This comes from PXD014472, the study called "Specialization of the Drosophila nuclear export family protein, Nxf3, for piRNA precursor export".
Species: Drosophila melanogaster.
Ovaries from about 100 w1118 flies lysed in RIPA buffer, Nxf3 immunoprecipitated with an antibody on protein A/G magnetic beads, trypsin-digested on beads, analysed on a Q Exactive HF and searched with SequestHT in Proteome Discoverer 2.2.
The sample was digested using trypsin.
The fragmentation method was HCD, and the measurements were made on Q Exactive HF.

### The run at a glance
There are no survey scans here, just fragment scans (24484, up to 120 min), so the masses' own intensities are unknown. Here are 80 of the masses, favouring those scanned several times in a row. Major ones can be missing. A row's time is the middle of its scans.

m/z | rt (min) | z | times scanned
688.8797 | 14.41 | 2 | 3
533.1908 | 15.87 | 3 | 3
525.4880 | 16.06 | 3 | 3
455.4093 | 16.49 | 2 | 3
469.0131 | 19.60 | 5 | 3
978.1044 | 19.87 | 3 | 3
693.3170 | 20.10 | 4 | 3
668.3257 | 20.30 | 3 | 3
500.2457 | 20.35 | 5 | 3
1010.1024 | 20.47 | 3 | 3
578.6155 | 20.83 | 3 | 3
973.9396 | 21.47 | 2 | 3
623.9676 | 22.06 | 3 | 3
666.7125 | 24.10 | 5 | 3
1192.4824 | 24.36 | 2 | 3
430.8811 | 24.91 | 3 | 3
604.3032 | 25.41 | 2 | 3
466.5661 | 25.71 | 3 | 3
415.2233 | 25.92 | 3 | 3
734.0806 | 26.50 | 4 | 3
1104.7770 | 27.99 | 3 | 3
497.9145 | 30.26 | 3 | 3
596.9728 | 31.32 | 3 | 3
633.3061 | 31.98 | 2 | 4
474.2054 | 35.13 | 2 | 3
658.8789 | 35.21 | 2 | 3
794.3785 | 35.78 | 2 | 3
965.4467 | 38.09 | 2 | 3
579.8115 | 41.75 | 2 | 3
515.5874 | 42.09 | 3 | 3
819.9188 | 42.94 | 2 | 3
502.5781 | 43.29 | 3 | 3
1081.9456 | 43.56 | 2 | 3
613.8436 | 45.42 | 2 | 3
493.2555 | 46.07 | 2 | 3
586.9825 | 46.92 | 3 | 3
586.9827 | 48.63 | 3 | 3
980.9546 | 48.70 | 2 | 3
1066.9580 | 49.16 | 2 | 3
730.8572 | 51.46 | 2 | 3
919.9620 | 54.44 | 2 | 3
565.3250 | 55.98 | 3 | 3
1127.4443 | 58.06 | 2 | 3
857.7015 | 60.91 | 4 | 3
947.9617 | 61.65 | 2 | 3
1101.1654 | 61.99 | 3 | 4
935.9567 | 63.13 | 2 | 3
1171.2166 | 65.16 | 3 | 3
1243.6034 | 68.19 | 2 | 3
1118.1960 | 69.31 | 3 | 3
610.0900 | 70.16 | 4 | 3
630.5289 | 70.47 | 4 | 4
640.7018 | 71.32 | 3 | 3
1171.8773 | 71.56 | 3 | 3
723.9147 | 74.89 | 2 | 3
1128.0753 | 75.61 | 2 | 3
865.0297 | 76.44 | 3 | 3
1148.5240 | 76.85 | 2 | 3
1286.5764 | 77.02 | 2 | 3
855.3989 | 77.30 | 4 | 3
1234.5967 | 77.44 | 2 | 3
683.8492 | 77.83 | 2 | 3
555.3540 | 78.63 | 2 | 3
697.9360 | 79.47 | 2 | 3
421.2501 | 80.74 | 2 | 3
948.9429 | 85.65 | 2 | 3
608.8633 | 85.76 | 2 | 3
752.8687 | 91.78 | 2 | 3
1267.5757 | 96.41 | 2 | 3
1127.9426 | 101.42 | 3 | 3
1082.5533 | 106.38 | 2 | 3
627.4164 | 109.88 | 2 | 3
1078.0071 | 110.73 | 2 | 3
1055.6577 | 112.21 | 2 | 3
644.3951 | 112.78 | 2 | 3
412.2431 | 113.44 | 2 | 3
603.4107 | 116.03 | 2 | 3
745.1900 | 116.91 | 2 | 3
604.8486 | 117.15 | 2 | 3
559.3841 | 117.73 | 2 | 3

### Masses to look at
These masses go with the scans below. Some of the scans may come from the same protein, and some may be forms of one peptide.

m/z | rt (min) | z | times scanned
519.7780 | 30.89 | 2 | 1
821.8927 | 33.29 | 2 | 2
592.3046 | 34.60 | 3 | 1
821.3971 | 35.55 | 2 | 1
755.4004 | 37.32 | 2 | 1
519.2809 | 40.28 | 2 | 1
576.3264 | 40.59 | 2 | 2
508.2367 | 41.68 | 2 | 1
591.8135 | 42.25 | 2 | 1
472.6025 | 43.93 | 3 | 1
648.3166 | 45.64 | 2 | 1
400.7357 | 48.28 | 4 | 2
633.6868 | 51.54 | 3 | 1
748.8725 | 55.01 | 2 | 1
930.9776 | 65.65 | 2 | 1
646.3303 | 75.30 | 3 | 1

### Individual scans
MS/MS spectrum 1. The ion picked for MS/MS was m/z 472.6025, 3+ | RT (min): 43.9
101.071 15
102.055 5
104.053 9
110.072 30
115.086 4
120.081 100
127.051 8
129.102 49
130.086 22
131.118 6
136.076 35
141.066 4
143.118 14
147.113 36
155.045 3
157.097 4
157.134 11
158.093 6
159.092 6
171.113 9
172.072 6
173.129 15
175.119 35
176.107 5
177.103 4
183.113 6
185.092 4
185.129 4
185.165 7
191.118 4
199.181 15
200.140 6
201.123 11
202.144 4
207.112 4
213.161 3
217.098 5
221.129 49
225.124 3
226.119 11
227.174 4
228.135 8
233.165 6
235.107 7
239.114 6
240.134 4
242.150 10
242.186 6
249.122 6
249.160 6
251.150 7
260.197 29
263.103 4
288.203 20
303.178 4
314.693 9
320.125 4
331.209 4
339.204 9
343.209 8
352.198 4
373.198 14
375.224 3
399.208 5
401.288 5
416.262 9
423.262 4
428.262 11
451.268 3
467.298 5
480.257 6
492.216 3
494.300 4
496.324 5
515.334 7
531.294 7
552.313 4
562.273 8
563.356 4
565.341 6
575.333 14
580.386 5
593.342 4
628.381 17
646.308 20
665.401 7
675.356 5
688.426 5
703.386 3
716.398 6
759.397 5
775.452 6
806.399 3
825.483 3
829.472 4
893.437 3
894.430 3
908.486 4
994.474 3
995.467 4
Interpreted peaks: 101.071 -> imm(Q), 110.072 -> imm(H), 120.081 -> imm(F), 129.102 -> y1-H2O, 130.086 -> y1-NH3, 147.113 -> y1, 221.129 -> a2, 242.186 -> y2-H2O, 249.122 -> b2, 260.197 -> y2, 352.198 -> internal THI, 375.224 -> y3, 451.268 -> internal THIV, 480.257 -> internal LQTH, 688.426 -> y6, 825.483 -> y7
Top candidate: TFLQTHIVTDIK
P(correct): 0.95
Looks chimeric with: FDGVTSMLYHSR, 3+, precursor 471.56. Ions: 175.119 -> y1, 263.103 -> b2, 320.125 -> b3, 399.208 -> y3, 562.273 -> y4, 675.356 -> y5, 806.399 -> y6, 994.474 -> y8

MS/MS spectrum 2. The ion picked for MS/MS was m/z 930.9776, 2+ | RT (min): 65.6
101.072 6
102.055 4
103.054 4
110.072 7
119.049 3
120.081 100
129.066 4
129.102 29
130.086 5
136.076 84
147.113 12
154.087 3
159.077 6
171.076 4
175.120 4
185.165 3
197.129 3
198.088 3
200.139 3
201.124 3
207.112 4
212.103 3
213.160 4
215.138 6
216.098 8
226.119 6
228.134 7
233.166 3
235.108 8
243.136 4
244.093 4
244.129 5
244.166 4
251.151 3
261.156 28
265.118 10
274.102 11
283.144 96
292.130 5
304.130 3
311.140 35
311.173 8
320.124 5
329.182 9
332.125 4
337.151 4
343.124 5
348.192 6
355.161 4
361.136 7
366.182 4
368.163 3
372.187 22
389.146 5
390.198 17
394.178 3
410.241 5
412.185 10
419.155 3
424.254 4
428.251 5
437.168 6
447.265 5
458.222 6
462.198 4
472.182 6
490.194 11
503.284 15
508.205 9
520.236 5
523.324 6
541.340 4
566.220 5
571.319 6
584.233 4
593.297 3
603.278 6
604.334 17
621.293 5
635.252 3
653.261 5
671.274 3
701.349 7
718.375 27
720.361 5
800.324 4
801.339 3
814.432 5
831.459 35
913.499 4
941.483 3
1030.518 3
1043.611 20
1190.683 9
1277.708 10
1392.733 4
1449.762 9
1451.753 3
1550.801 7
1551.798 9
Interpreted peaks: 102.055 -> imm(E), 120.081 -> imm(F), 129.102 -> y1-H2O, 130.086 -> y1-NH3, 136.076 -> imm(Y), 147.113 -> y1, 159.077 -> internal TG, 185.165 -> internal IV-CO, 197.129 -> internal TI-H2O, 198.088 -> internal NT-H2O, 200.139 -> internal LN-CO, 207.112 -> internal SF-CO, 213.160 -> internal IV, 215.138 -> internal TI, 216.098 -> internal NT, 228.134 -> internal LN, 235.108 -> internal SF, 243.136 -> internal IE, 244.093 -> internal EN, 244.129 -> y2-NH3, 261.156 -> y2, 265.118 -> internal YT, 274.102 -> internal TGD, 283.144 -> a2, 311.140 -> b2, 311.173 -> internal LNT-H2O, 329.182 -> internal LNT, 348.192 -> internal SFI, 361.136 -> internal TGDS, 372.187 -> y3-H2O, 390.198 -> y3, 394.178 -> b3-H2O, 412.185 -> b3, 428.251 -> internal VLNT, 437.168 -> internal YTGD, 458.222 -> internal NTIE, 503.284 -> y4, 566.220 -> b5-H2O, 584.233 -> b5, 604.334 -> y5, 653.261 -> b6-H2O, 671.274 -> b6, 701.349 -> y6-NH3, 718.375 -> y6, 800.324 -> b7-H2O, 814.432 -> y7-NH3, 831.459 -> y7, 913.499 -> y8-NH3, 1043.611 -> y9, 1190.683 -> y10, 1277.708 -> y11, 1392.733 -> y12, 1449.762 -> y13, 1550.801 -> y14, 1551.798 -> y14 isotope
Top candidate: FYTGDSFIVLNTIENK
P(correct): 0.99

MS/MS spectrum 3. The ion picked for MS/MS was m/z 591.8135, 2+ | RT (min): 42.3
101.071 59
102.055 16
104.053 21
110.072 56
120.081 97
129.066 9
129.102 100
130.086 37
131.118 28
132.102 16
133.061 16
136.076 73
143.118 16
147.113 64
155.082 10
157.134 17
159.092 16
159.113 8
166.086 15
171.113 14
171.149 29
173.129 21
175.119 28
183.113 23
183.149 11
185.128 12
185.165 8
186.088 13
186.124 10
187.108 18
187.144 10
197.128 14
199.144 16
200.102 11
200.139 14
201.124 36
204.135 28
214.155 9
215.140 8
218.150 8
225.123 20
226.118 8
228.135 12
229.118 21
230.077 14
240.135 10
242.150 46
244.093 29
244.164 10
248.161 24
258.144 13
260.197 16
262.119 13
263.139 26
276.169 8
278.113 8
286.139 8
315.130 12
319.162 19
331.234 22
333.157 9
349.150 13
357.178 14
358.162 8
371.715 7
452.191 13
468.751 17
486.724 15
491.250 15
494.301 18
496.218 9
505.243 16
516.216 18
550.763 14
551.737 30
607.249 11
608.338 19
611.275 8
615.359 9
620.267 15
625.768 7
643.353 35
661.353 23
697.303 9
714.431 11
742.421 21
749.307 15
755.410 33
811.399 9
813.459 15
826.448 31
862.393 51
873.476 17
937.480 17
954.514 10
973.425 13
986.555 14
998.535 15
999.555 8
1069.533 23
Interpreted peaks: 101.071 -> imm(Q), 120.081 -> imm(F), 129.102 -> y1-H2O, 130.086 -> y1-NH3, 136.076 -> imm(Y), 147.113 -> y1, 201.124 -> a2, 229.118 -> b2, 260.197 -> y2, 315.130 -> internal DQA, 331.234 -> y3, 333.157 -> internal AFN, 349.150 -> internal NYA, 357.178 -> b3, 494.301 -> y4, 496.218 -> internal AFNY, 608.338 -> y5, 755.410 -> y6, 826.448 -> y7, 937.480 -> y8-NH3, 954.514 -> y8, 1069.533 -> y9
Top candidate: IDQAFNYALK
P(correct): 0.99

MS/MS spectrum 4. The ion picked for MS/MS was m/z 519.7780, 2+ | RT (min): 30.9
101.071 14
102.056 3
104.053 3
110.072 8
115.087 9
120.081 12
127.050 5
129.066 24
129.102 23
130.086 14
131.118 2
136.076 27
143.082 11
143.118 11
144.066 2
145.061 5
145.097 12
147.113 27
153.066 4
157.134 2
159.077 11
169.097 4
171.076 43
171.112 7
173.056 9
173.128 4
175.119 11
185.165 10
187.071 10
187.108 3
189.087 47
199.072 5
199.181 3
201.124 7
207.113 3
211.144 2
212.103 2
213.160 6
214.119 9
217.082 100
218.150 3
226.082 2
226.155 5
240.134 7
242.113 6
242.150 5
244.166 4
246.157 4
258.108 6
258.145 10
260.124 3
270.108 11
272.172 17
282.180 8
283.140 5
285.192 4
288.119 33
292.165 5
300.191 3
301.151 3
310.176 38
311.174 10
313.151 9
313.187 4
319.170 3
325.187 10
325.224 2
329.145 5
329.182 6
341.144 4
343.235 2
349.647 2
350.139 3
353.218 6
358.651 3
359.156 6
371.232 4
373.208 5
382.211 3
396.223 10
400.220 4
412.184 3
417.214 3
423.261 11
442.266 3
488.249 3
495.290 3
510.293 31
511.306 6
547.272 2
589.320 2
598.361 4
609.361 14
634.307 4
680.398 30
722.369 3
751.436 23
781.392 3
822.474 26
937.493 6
Interpreted peaks: 115.087 -> internal AA-CO, 129.102 -> y1-H2O, 130.086 -> y1-NH3, 136.076 -> imm(Y), 143.082 -> internal AA, 143.118 -> internal AV-CO, 147.113 -> y1, 159.077 -> internal DA-CO, 169.097 -> internal VS-H2O, 171.112 -> internal AV, 173.128 -> internal SL-CO, 187.071 -> internal DA, 187.108 -> internal VS, 189.087 -> a2, 199.072 -> b2-H2O, 201.124 -> internal SL, 214.119 -> internal AAA, 217.082 -> b2, 240.134 -> internal AVS-H2O, 242.150 -> internal AAV, 258.108 -> internal DAA, 258.145 -> internal AVS, 260.124 -> a3, 270.108 -> b3-H2O, 282.180 -> internal VSL-H2O, 288.119 -> b3, 292.165 -> y2-H2O, 300.191 -> internal VSL, 310.176 -> y2, 313.187 -> internal AAAV, 329.145 -> internal DAAA, 329.182 -> internal AAVS, 341.144 -> b4-H2O, 359.156 -> b4, 371.232 -> internal AVSL, 412.184 -> b5-H2O, 423.261 -> y3, 510.293 -> y4, 609.361 -> y5, 680.398 -> y6, 751.436 -> y7, 822.474 -> y8, 937.493 -> y9
Top candidate: TDAAAVSLYK
P(correct): 0.99

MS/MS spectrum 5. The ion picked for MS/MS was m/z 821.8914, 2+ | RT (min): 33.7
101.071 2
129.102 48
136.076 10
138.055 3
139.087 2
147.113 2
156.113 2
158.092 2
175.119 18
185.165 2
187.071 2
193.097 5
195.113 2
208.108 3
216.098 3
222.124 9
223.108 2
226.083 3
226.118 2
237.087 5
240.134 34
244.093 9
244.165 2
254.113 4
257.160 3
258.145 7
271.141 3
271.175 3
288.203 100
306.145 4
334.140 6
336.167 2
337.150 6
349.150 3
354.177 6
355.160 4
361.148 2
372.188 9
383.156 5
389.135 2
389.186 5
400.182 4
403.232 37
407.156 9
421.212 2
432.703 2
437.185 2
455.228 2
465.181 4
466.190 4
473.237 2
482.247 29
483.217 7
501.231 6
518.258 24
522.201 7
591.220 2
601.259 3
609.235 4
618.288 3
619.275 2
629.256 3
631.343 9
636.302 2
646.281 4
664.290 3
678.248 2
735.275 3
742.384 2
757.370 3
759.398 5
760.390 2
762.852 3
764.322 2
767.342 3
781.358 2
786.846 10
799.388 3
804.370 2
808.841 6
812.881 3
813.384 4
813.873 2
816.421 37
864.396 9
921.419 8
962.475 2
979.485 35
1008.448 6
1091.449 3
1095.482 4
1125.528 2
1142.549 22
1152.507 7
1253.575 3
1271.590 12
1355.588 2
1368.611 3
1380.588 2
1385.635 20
Interpreted peaks: 101.071 -> imm(Q), 136.076 -> imm(Y), 158.092 -> y1-NH3, 175.119 -> y1, 216.098 -> internal NE-CO, 226.083 -> internal NE-H2O, 240.134 -> b2-H2O, 244.093 -> internal NE, 258.145 -> b2, 271.175 -> y2-NH3, 288.203 -> y2, 349.150 -> internal YGQ, 354.177 -> b3-H2O, 355.160 -> b3-NH3, 372.188 -> b3, 403.232 -> y3, 407.156 -> internal NEY, 473.237 -> a4, 483.217 -> b4-H2O, 501.231 -> b4, 518.258 -> y4, 631.343 -> y5, 636.302 -> y10 2+, 646.281 -> b5-H2O, 664.290 -> b5, 757.370 -> y12 2+, 759.398 -> y6, 799.388 -> y7-NH3, 812.881 -> p-H2O 2+, 813.384 -> p-NH3 2+, 816.421 -> y7, 979.485 -> y8, 1125.528 -> b9, 1142.549 -> y9, 1253.575 -> y10-H2O, 1271.590 -> y10, 1355.588 -> b11, 1368.611 -> y11-NH3, 1385.635 -> y11
Top candidate: EKNEYYGQLN(deam)DLR
P(correct): 0.99

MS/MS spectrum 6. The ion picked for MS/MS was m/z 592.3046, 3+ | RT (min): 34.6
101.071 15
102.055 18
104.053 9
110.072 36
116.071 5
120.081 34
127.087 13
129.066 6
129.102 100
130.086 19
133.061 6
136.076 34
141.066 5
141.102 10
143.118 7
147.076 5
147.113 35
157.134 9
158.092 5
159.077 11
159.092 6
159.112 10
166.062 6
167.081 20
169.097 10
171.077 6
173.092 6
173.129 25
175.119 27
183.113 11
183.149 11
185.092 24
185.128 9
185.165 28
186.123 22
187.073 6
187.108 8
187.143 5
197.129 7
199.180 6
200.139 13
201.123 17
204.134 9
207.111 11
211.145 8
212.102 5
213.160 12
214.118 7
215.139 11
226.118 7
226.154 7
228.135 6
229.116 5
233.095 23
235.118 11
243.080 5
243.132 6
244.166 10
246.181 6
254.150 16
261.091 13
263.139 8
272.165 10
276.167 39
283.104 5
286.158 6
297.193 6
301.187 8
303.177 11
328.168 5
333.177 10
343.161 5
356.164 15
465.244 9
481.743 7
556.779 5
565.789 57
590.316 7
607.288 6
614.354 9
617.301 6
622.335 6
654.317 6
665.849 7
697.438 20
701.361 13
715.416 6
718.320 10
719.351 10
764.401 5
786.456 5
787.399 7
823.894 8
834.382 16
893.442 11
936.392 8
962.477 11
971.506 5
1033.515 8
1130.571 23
Interpreted peaks: 102.055 -> a1, 104.053 -> imm(M), 129.102 -> y1-H2O, 130.086 -> y1-NH3, 147.113 -> y1, 233.095 -> a2, 243.080 -> b2-H2O, 261.091 -> b2, 297.193 -> internal PAK, 333.177 -> y3, 356.164 -> b3-H2O, 481.743 -> y9 2+, 556.779 -> y11-H2O 2+, 565.789 -> y11 2+, 590.316 -> y6, 622.335 -> y12 2+, 665.849 -> y13 2+, 701.361 -> y14 2+, 719.351 -> y7, 834.382 -> y8, 962.477 -> y9, 1033.515 -> y10, 1130.571 -> y11
Top candidate: EMLASLPAKDEGTVGEK
P(correct): 0.98

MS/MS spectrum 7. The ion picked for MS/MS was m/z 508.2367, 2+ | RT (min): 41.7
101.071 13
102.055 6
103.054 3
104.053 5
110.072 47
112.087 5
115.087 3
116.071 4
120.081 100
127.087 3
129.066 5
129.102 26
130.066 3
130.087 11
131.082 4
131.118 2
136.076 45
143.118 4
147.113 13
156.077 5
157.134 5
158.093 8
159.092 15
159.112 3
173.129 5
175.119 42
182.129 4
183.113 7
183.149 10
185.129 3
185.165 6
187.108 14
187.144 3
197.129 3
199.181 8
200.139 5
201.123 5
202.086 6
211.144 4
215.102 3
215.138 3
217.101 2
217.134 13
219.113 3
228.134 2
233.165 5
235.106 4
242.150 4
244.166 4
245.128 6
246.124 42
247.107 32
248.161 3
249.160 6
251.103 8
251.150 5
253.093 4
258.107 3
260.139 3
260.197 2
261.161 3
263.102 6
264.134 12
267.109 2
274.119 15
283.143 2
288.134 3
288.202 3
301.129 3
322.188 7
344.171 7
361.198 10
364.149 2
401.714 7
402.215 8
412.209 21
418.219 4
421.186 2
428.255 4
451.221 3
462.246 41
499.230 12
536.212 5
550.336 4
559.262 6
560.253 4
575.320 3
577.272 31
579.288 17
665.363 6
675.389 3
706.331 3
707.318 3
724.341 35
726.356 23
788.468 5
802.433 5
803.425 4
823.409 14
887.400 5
Interpreted peaks: 101.071 -> a1, 112.087 -> imm(R-NH3), 120.081 -> imm(F), 136.076 -> imm(Y), 158.093 -> y1-NH3, 159.092 -> imm(W), 175.119 -> y1, 235.106 -> internal FD-CO, 260.139 -> internal TW-CO, 263.102 -> internal FD, 264.134 -> a2, 274.119 -> b2-H2O, 288.134 -> internal TW, 344.171 -> y2-NH3, 361.198 -> y2, 364.149 -> internal FDT, 421.186 -> b3-H2O, 462.246 -> y3, 499.230 -> p-H2O 2+, 536.212 -> b4-H2O, 559.262 -> y4-H2O, 577.272 -> y4, 706.331 -> y5-H2O, 707.318 -> y5-NH3, 724.341 -> y5, 887.400 -> y6
Top candidate: QYFDTWR
P(correct): 0.99

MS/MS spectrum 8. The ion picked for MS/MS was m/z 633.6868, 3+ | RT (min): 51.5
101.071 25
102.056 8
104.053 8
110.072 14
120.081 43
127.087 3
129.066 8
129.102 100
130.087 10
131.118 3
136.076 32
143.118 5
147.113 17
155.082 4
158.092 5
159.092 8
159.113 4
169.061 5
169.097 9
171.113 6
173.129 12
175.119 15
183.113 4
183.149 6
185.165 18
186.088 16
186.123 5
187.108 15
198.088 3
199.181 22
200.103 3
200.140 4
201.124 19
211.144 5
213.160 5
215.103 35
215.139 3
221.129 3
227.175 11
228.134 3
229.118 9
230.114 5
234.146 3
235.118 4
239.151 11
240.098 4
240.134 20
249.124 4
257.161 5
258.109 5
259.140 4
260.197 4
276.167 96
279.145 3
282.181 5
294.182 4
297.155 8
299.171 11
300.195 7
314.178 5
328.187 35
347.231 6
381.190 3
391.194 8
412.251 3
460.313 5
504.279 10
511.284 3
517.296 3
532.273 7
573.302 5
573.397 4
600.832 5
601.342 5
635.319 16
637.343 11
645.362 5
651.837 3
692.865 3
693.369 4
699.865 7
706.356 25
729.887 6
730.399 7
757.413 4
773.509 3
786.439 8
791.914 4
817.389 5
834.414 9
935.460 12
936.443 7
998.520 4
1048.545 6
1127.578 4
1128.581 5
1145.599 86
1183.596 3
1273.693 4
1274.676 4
Interpreted peaks: 101.071 -> imm(Q), 104.053 -> imm(M), 143.118 -> internal IG-CO, 158.092 -> y1-NH3, 171.113 -> internal IG, 175.119 -> y1, 183.149 -> internal PL-CO, 186.088 -> internal GQ, 187.108 -> a2, 199.181 -> internal II-CO, 200.103 -> internal QA, 201.124 -> internal DI-CO, 211.144 -> internal PL, 215.103 -> b2, 215.139 -> internal LT, 227.175 -> internal II, 229.118 -> internal DI, 230.114 -> internal TQ, 257.161 -> internal QK, 259.140 -> y2-NH3, 276.167 -> y2, 299.171 -> internal IGQ, 300.195 -> a3, 328.187 -> b3, 391.194 -> y3, 504.279 -> y4, 511.284 -> internal PLTQA, 573.302 -> y10 2+, 635.319 -> y5, 692.865 -> y12-NH3 2+, 693.369 -> y12-NH3 2+ isotope, 706.356 -> y6, 729.887 -> y13 2+, 786.439 -> y14 2+, 817.389 -> y7-NH3, 834.414 -> y7, 935.460 -> y8, 1048.545 -> y9, 1127.578 -> y10-H2O, 1128.581 -> y10-NH3, 1145.599 -> y10, 1273.693 -> y11
Top candidate: VDIIGQKPLTQAMLDTR
P(correct): 0.99

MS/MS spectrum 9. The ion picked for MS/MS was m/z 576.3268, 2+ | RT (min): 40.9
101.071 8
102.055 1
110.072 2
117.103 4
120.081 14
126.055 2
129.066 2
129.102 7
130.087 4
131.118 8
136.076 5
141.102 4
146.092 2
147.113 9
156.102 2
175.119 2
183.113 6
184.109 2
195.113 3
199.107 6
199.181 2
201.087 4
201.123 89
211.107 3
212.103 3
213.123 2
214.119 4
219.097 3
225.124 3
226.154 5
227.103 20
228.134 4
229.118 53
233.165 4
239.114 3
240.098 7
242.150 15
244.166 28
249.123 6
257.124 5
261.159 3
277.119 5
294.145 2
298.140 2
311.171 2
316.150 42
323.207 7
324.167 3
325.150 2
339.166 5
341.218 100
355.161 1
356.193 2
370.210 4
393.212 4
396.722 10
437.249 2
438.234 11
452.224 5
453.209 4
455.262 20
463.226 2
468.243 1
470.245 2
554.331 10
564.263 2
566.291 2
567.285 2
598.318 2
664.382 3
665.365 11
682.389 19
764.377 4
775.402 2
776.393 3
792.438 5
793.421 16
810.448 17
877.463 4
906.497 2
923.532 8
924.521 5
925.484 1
Interpreted peaks: 101.071 -> imm(Q), 129.102 -> y1-H2O, 130.087 -> y1-NH3, 147.113 -> y1, 184.109 -> internal NP-CO, 195.113 -> internal PP, 201.123 -> a2, 211.107 -> b2-H2O, 212.103 -> internal NP, 214.119 -> internal VN, 226.154 -> y2-H2O, 228.134 -> internal QV, 229.118 -> b2, 242.150 -> internal LQ, 244.166 -> y2, 257.124 -> internal QQ, 311.171 -> internal VNP, 323.207 -> y3-H2O, 341.218 -> y3, 356.193 -> internal QQV, 370.210 -> internal LQQ, 437.249 -> y4-H2O, 438.234 -> y4-NH3, 455.262 -> y4, 554.331 -> y5, 598.318 -> b5, 665.365 -> y6-NH3, 682.389 -> y6, 793.421 -> b7-H2O, 810.448 -> y7, 906.497 -> y8-NH3, 923.532 -> y8
Top candidate: DLLQQVNPPK
P(correct): 0.99

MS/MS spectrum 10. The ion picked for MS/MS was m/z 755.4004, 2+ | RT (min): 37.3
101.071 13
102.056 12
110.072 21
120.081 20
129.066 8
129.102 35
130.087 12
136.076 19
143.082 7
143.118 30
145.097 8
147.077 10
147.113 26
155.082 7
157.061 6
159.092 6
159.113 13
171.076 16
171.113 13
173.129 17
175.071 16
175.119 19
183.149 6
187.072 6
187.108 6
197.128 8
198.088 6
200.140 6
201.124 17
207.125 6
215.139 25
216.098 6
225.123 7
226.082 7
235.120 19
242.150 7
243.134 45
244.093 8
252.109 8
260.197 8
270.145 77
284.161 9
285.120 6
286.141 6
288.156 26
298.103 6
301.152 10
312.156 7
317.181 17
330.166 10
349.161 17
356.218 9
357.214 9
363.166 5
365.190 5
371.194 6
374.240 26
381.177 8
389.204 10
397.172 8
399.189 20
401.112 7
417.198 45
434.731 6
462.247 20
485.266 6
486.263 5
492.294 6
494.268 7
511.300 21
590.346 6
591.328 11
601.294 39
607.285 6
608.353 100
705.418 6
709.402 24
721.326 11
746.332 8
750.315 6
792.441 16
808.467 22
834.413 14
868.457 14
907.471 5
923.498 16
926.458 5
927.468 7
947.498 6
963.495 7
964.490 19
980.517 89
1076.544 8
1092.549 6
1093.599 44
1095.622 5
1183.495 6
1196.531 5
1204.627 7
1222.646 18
Interpreted peaks: 102.056 -> imm(E), 110.072 -> imm(H), 129.102 -> y1-H2O, 130.087 -> y1-NH3, 143.118 -> internal LG-CO, 147.077 -> a2, 147.113 -> y1, 157.061 -> b2-H2O, 171.113 -> internal LG, 173.129 -> internal SI-CO, 175.071 -> b2, 201.124 -> internal SI, 207.125 -> internal PH-CO, 215.139 -> internal IE-CO, 225.123 -> internal IE-H2O, 235.120 -> internal PH, 243.134 -> internal IE, 252.109 -> internal HN, 260.197 -> y2, 270.145 -> b3-H2O, 286.141 -> internal LGD, 288.156 -> b3, 312.156 -> internal SIE-H2O, 330.166 -> internal SIE, 349.161 -> internal PHN, 356.218 -> internal IEL, 357.214 -> y3-NH3, 374.240 -> y3, 389.204 -> a4, 399.189 -> b4-H2O, 417.198 -> b4, 462.247 -> y8 2+, 494.268 -> y4-NH3, 511.300 -> y4, 591.328 -> y5-NH3, 608.353 -> y5, 709.402 -> y6, 808.467 -> y7, 923.498 -> y8, 963.495 -> y9-NH3, 980.517 -> y9, 1093.599 -> y10, 1204.627 -> y11-H2O, 1222.646 -> y11
Top candidate: SSIELGDVTPHNIK
P(correct): 0.99

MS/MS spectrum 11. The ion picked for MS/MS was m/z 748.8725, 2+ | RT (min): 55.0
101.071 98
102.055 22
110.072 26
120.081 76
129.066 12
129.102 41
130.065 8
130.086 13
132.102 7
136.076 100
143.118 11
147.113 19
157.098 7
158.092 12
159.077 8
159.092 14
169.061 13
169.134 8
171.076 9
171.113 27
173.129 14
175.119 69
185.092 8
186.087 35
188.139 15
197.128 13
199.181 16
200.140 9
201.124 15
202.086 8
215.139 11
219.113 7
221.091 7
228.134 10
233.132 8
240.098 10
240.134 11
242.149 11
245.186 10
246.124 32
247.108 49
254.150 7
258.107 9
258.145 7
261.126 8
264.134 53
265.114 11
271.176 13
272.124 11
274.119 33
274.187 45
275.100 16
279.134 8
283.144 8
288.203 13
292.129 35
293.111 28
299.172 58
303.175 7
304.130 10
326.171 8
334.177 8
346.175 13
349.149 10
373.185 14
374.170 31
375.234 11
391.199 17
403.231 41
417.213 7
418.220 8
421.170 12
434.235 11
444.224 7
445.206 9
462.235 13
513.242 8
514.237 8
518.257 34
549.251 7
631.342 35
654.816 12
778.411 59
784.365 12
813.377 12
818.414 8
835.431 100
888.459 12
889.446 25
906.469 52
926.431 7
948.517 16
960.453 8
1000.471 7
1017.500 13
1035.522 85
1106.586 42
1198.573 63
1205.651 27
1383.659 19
Interpreted peaks: 101.071 -> imm(Q), 102.055 -> imm(E), 120.081 -> imm(F), 136.076 -> imm(Y), 143.118 -> a2, 158.092 -> y1-NH3, 171.113 -> b2, 175.119 -> y1, 186.087 -> internal GQ, 240.098 -> internal EQ-H2O, 258.107 -> internal EQ, 271.176 -> a3, 274.187 -> y2, 293.111 -> internal YE, 299.172 -> b3, 349.149 -> internal GQY, 403.231 -> y3, 421.170 -> internal QYE, 444.224 -> b4-H2O, 445.206 -> b4-NH3, 462.235 -> b4, 518.257 -> y4, 631.342 -> y5, 654.816 -> y10-H2O 2+, 778.411 -> y6, 888.459 -> y7-H2O, 889.446 -> y7-NH3, 906.469 -> y7, 1017.500 -> y8-H2O, 1198.573 -> y9, 1383.659 -> y11
Top candidate: IGQYEQFLDEVR
P(correct): 0.99
Looks chimeric with: QYVASLPSFESIR, 2+, precursor 748.90. Ions: 288.203 -> y2, 292.129 -> b2, 375.234 -> y3, 391.199 -> b3, 835.431 -> y7, 948.517 -> y8, 1106.586 -> y10, 1205.651 -> y11

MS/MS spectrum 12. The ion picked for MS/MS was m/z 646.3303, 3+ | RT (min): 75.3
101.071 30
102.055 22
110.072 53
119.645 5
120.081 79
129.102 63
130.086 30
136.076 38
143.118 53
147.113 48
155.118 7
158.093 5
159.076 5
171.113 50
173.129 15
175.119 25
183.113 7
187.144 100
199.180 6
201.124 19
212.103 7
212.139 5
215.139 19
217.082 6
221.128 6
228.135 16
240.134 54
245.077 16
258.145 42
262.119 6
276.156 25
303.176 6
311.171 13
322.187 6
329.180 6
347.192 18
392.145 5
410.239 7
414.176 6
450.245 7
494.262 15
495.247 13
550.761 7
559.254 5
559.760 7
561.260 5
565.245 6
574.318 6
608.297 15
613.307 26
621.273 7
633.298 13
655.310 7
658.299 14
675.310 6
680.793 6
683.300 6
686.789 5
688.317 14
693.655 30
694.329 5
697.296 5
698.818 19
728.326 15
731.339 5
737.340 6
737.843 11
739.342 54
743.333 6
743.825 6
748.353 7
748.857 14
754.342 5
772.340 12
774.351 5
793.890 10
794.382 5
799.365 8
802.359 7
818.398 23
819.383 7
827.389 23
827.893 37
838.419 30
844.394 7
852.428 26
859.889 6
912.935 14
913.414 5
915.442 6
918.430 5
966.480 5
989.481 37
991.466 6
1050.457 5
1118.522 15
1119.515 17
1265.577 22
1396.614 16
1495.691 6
Interpreted peaks: 102.055 -> imm(E), 110.072 -> imm(H), 120.081 -> imm(F), 129.102 -> y1-H2O, 130.086 -> y1-NH3, 143.118 -> a2, 147.113 -> y1, 159.076 -> internal GT, 171.113 -> b2, 173.129 -> internal TV-CO, 183.113 -> internal TV-H2O, 201.124 -> internal TV, 228.135 -> internal GIG, 258.145 -> y2-H2O, 262.119 -> internal NF, 276.156 -> y2, 329.180 -> y3-H2O, 347.192 -> y3, 414.176 -> internal FEH, 494.262 -> y4, 495.247 -> y8 2+, 550.761 -> y9-H2O 2+, 559.760 -> y9 2+, 608.297 -> y5, 633.298 -> y10 2+, 698.818 -> y11 2+, 739.342 -> y6, 748.353 -> y12 2+, 818.398 -> y14-H2O 2+, 827.389 -> y14 2+, 827.893 -> y14 2+ isotope, 852.428 -> y7, 989.481 -> y8, 1118.522 -> y9, 1119.515 -> y9 isotope, 1265.577 -> y10, 1396.614 -> y11, 1495.691 -> y12
Top candidate: LGIGTVMFEHIMNFAEK
P(correct): 0.99

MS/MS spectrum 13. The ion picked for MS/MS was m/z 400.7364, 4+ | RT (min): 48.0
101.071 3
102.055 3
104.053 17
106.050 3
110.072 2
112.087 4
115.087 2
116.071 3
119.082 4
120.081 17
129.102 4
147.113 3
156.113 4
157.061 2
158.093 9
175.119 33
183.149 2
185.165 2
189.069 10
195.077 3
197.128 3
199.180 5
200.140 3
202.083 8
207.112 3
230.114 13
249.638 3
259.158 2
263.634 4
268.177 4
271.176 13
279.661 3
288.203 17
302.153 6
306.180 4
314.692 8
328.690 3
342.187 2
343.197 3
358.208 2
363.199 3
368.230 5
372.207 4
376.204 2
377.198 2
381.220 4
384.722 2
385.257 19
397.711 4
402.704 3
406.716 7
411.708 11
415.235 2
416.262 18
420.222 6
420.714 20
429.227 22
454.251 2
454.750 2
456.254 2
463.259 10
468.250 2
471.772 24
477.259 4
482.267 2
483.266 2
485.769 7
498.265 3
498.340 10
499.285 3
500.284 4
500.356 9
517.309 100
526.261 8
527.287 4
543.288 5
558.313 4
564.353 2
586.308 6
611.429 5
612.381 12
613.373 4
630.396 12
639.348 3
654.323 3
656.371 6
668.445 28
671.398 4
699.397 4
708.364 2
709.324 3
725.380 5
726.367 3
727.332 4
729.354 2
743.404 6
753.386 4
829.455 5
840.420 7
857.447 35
Interpreted peaks: 101.071 -> imm(Q), 102.055 -> imm(E), 112.087 -> imm(R-NH3), 158.093 -> y1-NH3, 175.119 -> y1, 202.083 -> internal SN, 230.114 -> internal TQ, 259.158 -> y4 2+, 263.634 -> b4-NH3 2+, 268.177 -> b2-NH3, 271.176 -> y2-NH3, 288.203 -> y2, 328.690 -> b5 2+, 343.197 -> internal LTQ, 363.199 -> b6-H2O 2+, 372.207 -> b6 2+, 416.262 -> y3, 420.222 -> b7-H2O 2+, 420.714 -> b7-NH3 2+, 429.227 -> b7 2+, 477.259 -> b8-NH3 2+, 485.769 -> b8 2+, 500.284 -> y4-NH3, 517.309 -> y4, 526.261 -> b4-NH3, 543.288 -> b4, 612.381 -> y5-H2O, 630.396 -> y5, 639.348 -> b5-NH3, 656.371 -> b5, 743.404 -> b6, 829.455 -> a7, 840.420 -> b7-NH3, 857.447 -> b7
Top candidate: KREELSNILTQLR
P(correct): 0.99

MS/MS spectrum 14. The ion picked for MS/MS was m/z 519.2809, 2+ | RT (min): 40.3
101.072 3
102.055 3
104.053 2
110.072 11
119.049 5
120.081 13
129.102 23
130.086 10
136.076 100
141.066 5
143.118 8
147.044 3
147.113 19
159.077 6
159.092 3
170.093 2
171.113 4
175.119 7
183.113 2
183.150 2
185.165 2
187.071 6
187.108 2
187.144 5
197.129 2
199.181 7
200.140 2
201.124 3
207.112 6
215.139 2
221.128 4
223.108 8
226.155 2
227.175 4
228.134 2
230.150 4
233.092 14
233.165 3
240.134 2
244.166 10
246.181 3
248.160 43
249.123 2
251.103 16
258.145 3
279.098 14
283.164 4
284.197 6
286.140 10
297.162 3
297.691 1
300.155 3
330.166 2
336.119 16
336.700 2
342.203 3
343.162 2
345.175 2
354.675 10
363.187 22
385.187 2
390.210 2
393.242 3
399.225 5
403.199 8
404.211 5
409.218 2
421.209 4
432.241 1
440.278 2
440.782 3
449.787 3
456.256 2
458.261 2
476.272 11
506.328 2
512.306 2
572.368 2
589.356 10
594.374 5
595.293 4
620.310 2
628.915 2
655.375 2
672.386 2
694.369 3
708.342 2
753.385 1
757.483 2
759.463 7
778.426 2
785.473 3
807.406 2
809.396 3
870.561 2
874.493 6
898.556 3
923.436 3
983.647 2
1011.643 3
Interpreted peaks: 129.102 -> y1-H2O, 130.086 -> y1-NH3, 136.076 -> imm(Y), 143.118 -> internal GI-CO, 147.113 -> y1, 171.113 -> internal GI, 199.181 -> internal II-CO, 227.175 -> internal II, 230.150 -> y2-H2O, 248.160 -> y2, 251.103 -> a2, 279.098 -> b2, 284.197 -> internal GII, 286.140 -> internal DGI, 330.166 -> internal LN(deam)T, 336.119 -> b3, 342.203 -> internal ILN(deam), 345.175 -> y3-H2O, 363.187 -> y3, 399.225 -> internal DGII, 458.261 -> y4-H2O, 476.272 -> y4, 589.356 -> y5, 759.463 -> y7, 874.493 -> y8
Top candidate: YDGIILN(deam)TK
P(correct): 0.99

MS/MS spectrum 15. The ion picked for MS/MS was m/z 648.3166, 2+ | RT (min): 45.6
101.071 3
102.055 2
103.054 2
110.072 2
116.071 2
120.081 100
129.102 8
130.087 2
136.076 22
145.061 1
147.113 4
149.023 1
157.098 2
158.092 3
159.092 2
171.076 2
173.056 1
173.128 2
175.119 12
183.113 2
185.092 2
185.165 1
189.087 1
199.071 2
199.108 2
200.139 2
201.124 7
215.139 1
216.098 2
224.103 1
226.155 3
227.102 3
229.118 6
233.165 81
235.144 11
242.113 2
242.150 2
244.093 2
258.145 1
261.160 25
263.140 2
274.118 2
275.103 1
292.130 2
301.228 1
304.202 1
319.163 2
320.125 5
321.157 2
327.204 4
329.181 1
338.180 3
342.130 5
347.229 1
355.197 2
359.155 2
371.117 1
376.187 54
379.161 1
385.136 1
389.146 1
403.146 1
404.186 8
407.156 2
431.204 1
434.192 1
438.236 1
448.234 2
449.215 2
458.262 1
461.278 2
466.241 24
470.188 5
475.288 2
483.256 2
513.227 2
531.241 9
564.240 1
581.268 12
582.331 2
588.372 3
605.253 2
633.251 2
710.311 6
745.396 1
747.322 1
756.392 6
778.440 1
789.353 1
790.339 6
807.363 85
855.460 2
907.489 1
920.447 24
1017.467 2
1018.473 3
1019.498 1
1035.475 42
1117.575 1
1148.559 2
Interpreted peaks: 101.071 -> imm(Q), 102.055 -> imm(E), 120.081 -> imm(F), 136.076 -> imm(Y), 158.092 -> y1-NH3, 175.119 -> y1, 199.108 -> internal PE-CO, 201.124 -> internal ID-CO, 216.098 -> internal DQ-CO, 227.102 -> internal PE, 229.118 -> internal ID, 233.165 -> a2, 244.093 -> internal DQ, 261.160 -> b2, 292.130 -> internal QY, 321.157 -> y2-NH3, 338.180 -> y2, 342.130 -> internal PED, 376.187 -> b3, 404.186 -> y6 2+, 407.156 -> internal DQY, 448.234 -> y3-H2O, 449.215 -> y3-NH3, 466.241 -> y3, 470.188 -> internal PEDQ, 564.240 -> y4-NH3, 581.268 -> y4, 633.251 -> internal PEDQY, 710.311 -> y5, 789.353 -> y6-H2O, 790.339 -> y6-NH3, 807.363 -> y6, 920.447 -> y7, 1017.467 -> y8-H2O, 1035.475 -> y8, 1148.559 -> y9
Top candidate: FIDLPEDQYR
P(correct): 0.99

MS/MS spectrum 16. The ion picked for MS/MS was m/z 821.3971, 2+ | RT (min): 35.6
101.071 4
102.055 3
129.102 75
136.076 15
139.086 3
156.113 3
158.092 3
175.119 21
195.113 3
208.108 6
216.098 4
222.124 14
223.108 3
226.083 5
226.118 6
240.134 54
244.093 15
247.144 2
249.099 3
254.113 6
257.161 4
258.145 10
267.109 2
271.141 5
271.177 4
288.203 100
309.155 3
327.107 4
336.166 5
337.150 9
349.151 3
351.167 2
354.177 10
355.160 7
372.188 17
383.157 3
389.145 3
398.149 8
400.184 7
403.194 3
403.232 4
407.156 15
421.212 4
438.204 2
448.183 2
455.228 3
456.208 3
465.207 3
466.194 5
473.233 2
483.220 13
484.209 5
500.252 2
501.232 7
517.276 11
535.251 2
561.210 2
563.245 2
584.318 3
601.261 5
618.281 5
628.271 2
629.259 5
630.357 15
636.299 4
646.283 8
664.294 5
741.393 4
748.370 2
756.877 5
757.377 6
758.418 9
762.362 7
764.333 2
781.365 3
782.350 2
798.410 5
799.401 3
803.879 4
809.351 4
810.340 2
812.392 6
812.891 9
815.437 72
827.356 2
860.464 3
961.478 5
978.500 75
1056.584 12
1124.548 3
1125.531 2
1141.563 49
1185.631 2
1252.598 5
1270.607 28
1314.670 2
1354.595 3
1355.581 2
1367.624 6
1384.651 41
Compared with scan 5, this peptide measures about 0.99 Da lighter. The peaks in common include scan 5's b2, b3, b4, b5, b9, y1, y2 and y3. Shifted by that mass: scan 5's b11 to 1354.595, y4 to 517.276, y5 to 630.357, y6 to 758.418, y7 to 815.437.
Interpreted peaks: 101.071 -> imm(Q), 102.055 -> a1, 136.076 -> imm(Y), 158.092 -> y1-NH3, 175.119 -> y1, 216.098 -> internal NE-CO, 226.083 -> internal NE-H2O, 240.134 -> b2-H2O, 244.093 -> internal NE, 258.145 -> b2, 271.177 -> y2-NH3, 288.203 -> y2, 349.151 -> internal YGQ, 354.177 -> b3-H2O, 355.160 -> b3-NH3, 372.188 -> b3, 389.145 -> internal NEY-H2O, 403.232 -> y3, 407.156 -> internal NEY, 473.233 -> a4, 483.220 -> b4-H2O, 484.209 -> b4-NH3, 500.252 -> y4-NH3, 501.232 -> b4, 517.276 -> y4, 535.251 -> internal KNEY, 630.357 -> y5, 636.299 -> a5, 646.283 -> b5-H2O, 664.294 -> b5, 741.393 -> y6-NH3, 748.370 -> y12-NH3 2+, 756.877 -> y12 2+, 757.377 -> y12 2+ isotope, 758.418 -> y6, 798.410 -> y7-NH3, 809.351 -> b6-H2O, 812.392 -> p-H2O 2+, 812.891 -> p-NH3 2+, 815.437 -> y7, 827.356 -> b6, 961.478 -> y8-NH3, 978.500 -> y8, 1124.548 -> y9-NH3, 1125.531 -> b9, 1141.563 -> y9, 1252.598 -> y10-H2O, 1270.607 -> y10, 1354.595 -> b11, 1367.624 -> y11-NH3, 1384.651 -> y11
Top candidate: EKNEYYGQLNDLR
P(correct): 0.99

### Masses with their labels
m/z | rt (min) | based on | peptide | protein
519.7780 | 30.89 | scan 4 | TDAAAVSLYK | Gel
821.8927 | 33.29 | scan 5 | EKNEYYGQLN(deam)DLR | Mhc (or a close relative)
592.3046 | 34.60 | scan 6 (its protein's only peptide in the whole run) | EMLASLPAKDEGTVGEK | mRpS11 (rests on one peptide)
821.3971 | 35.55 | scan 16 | EKNEYYGQLNDLR | Mhc (or a close relative)
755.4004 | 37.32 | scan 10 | SSIELGDVTPHNIK | san
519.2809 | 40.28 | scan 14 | YDGIILN(deam)TK | RpL11
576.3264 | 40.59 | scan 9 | DLLQQVNPPK | Mhc (or a close relative)
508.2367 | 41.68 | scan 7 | QYFDTWR | Gel
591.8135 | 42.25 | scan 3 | IDQAFNYALK | Nup358
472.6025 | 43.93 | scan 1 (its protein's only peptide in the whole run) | TFLQTHIVTDIK | Mys45A (rests on one peptide)
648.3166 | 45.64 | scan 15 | FIDLPEDQYR | Mhc (or a close relative)
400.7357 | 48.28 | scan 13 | KREELSNILTQLR | RpL36
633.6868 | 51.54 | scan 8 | VDIIGQKPLTQAMLDTR | Gel
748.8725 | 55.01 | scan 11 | IGQYEQFLDEVR | Nup358
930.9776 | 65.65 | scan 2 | FYTGDSFIVLNTIENK | Gel
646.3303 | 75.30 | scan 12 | LGIGTVMFEHIMNFAEK | san

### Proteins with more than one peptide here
- Scans 2, 4, 7 and 8: 4 peptides of Gelsolin (Gel, Q07171). These scans cover residues 93-108, 305-314, 324-340 and 400-406 of its 798 residues.
- Scans 3 and 11: 2 peptides of E3 SUMO-protein ligase RanBP2 (Nup358, A0A0B4K7J2). These scans cover residues 195-204 and 722-733 of its 2718 residues.
- Scans 5, 9, 15 and 16: 3 peptides of Isoform BABDB of Myosin heavy chain, muscle (Mhc, P05661-3). These scans cover residues 75-84, 747-756 and 1219-1231 of its 1962 residues. Each could also come from a close relative.
- Scans 10 and 12: 2 peptides of Probable N-acetyltransferase san (san, Q9NHD5). These scans cover residues 4-17 and 86-102 of its 184 residues.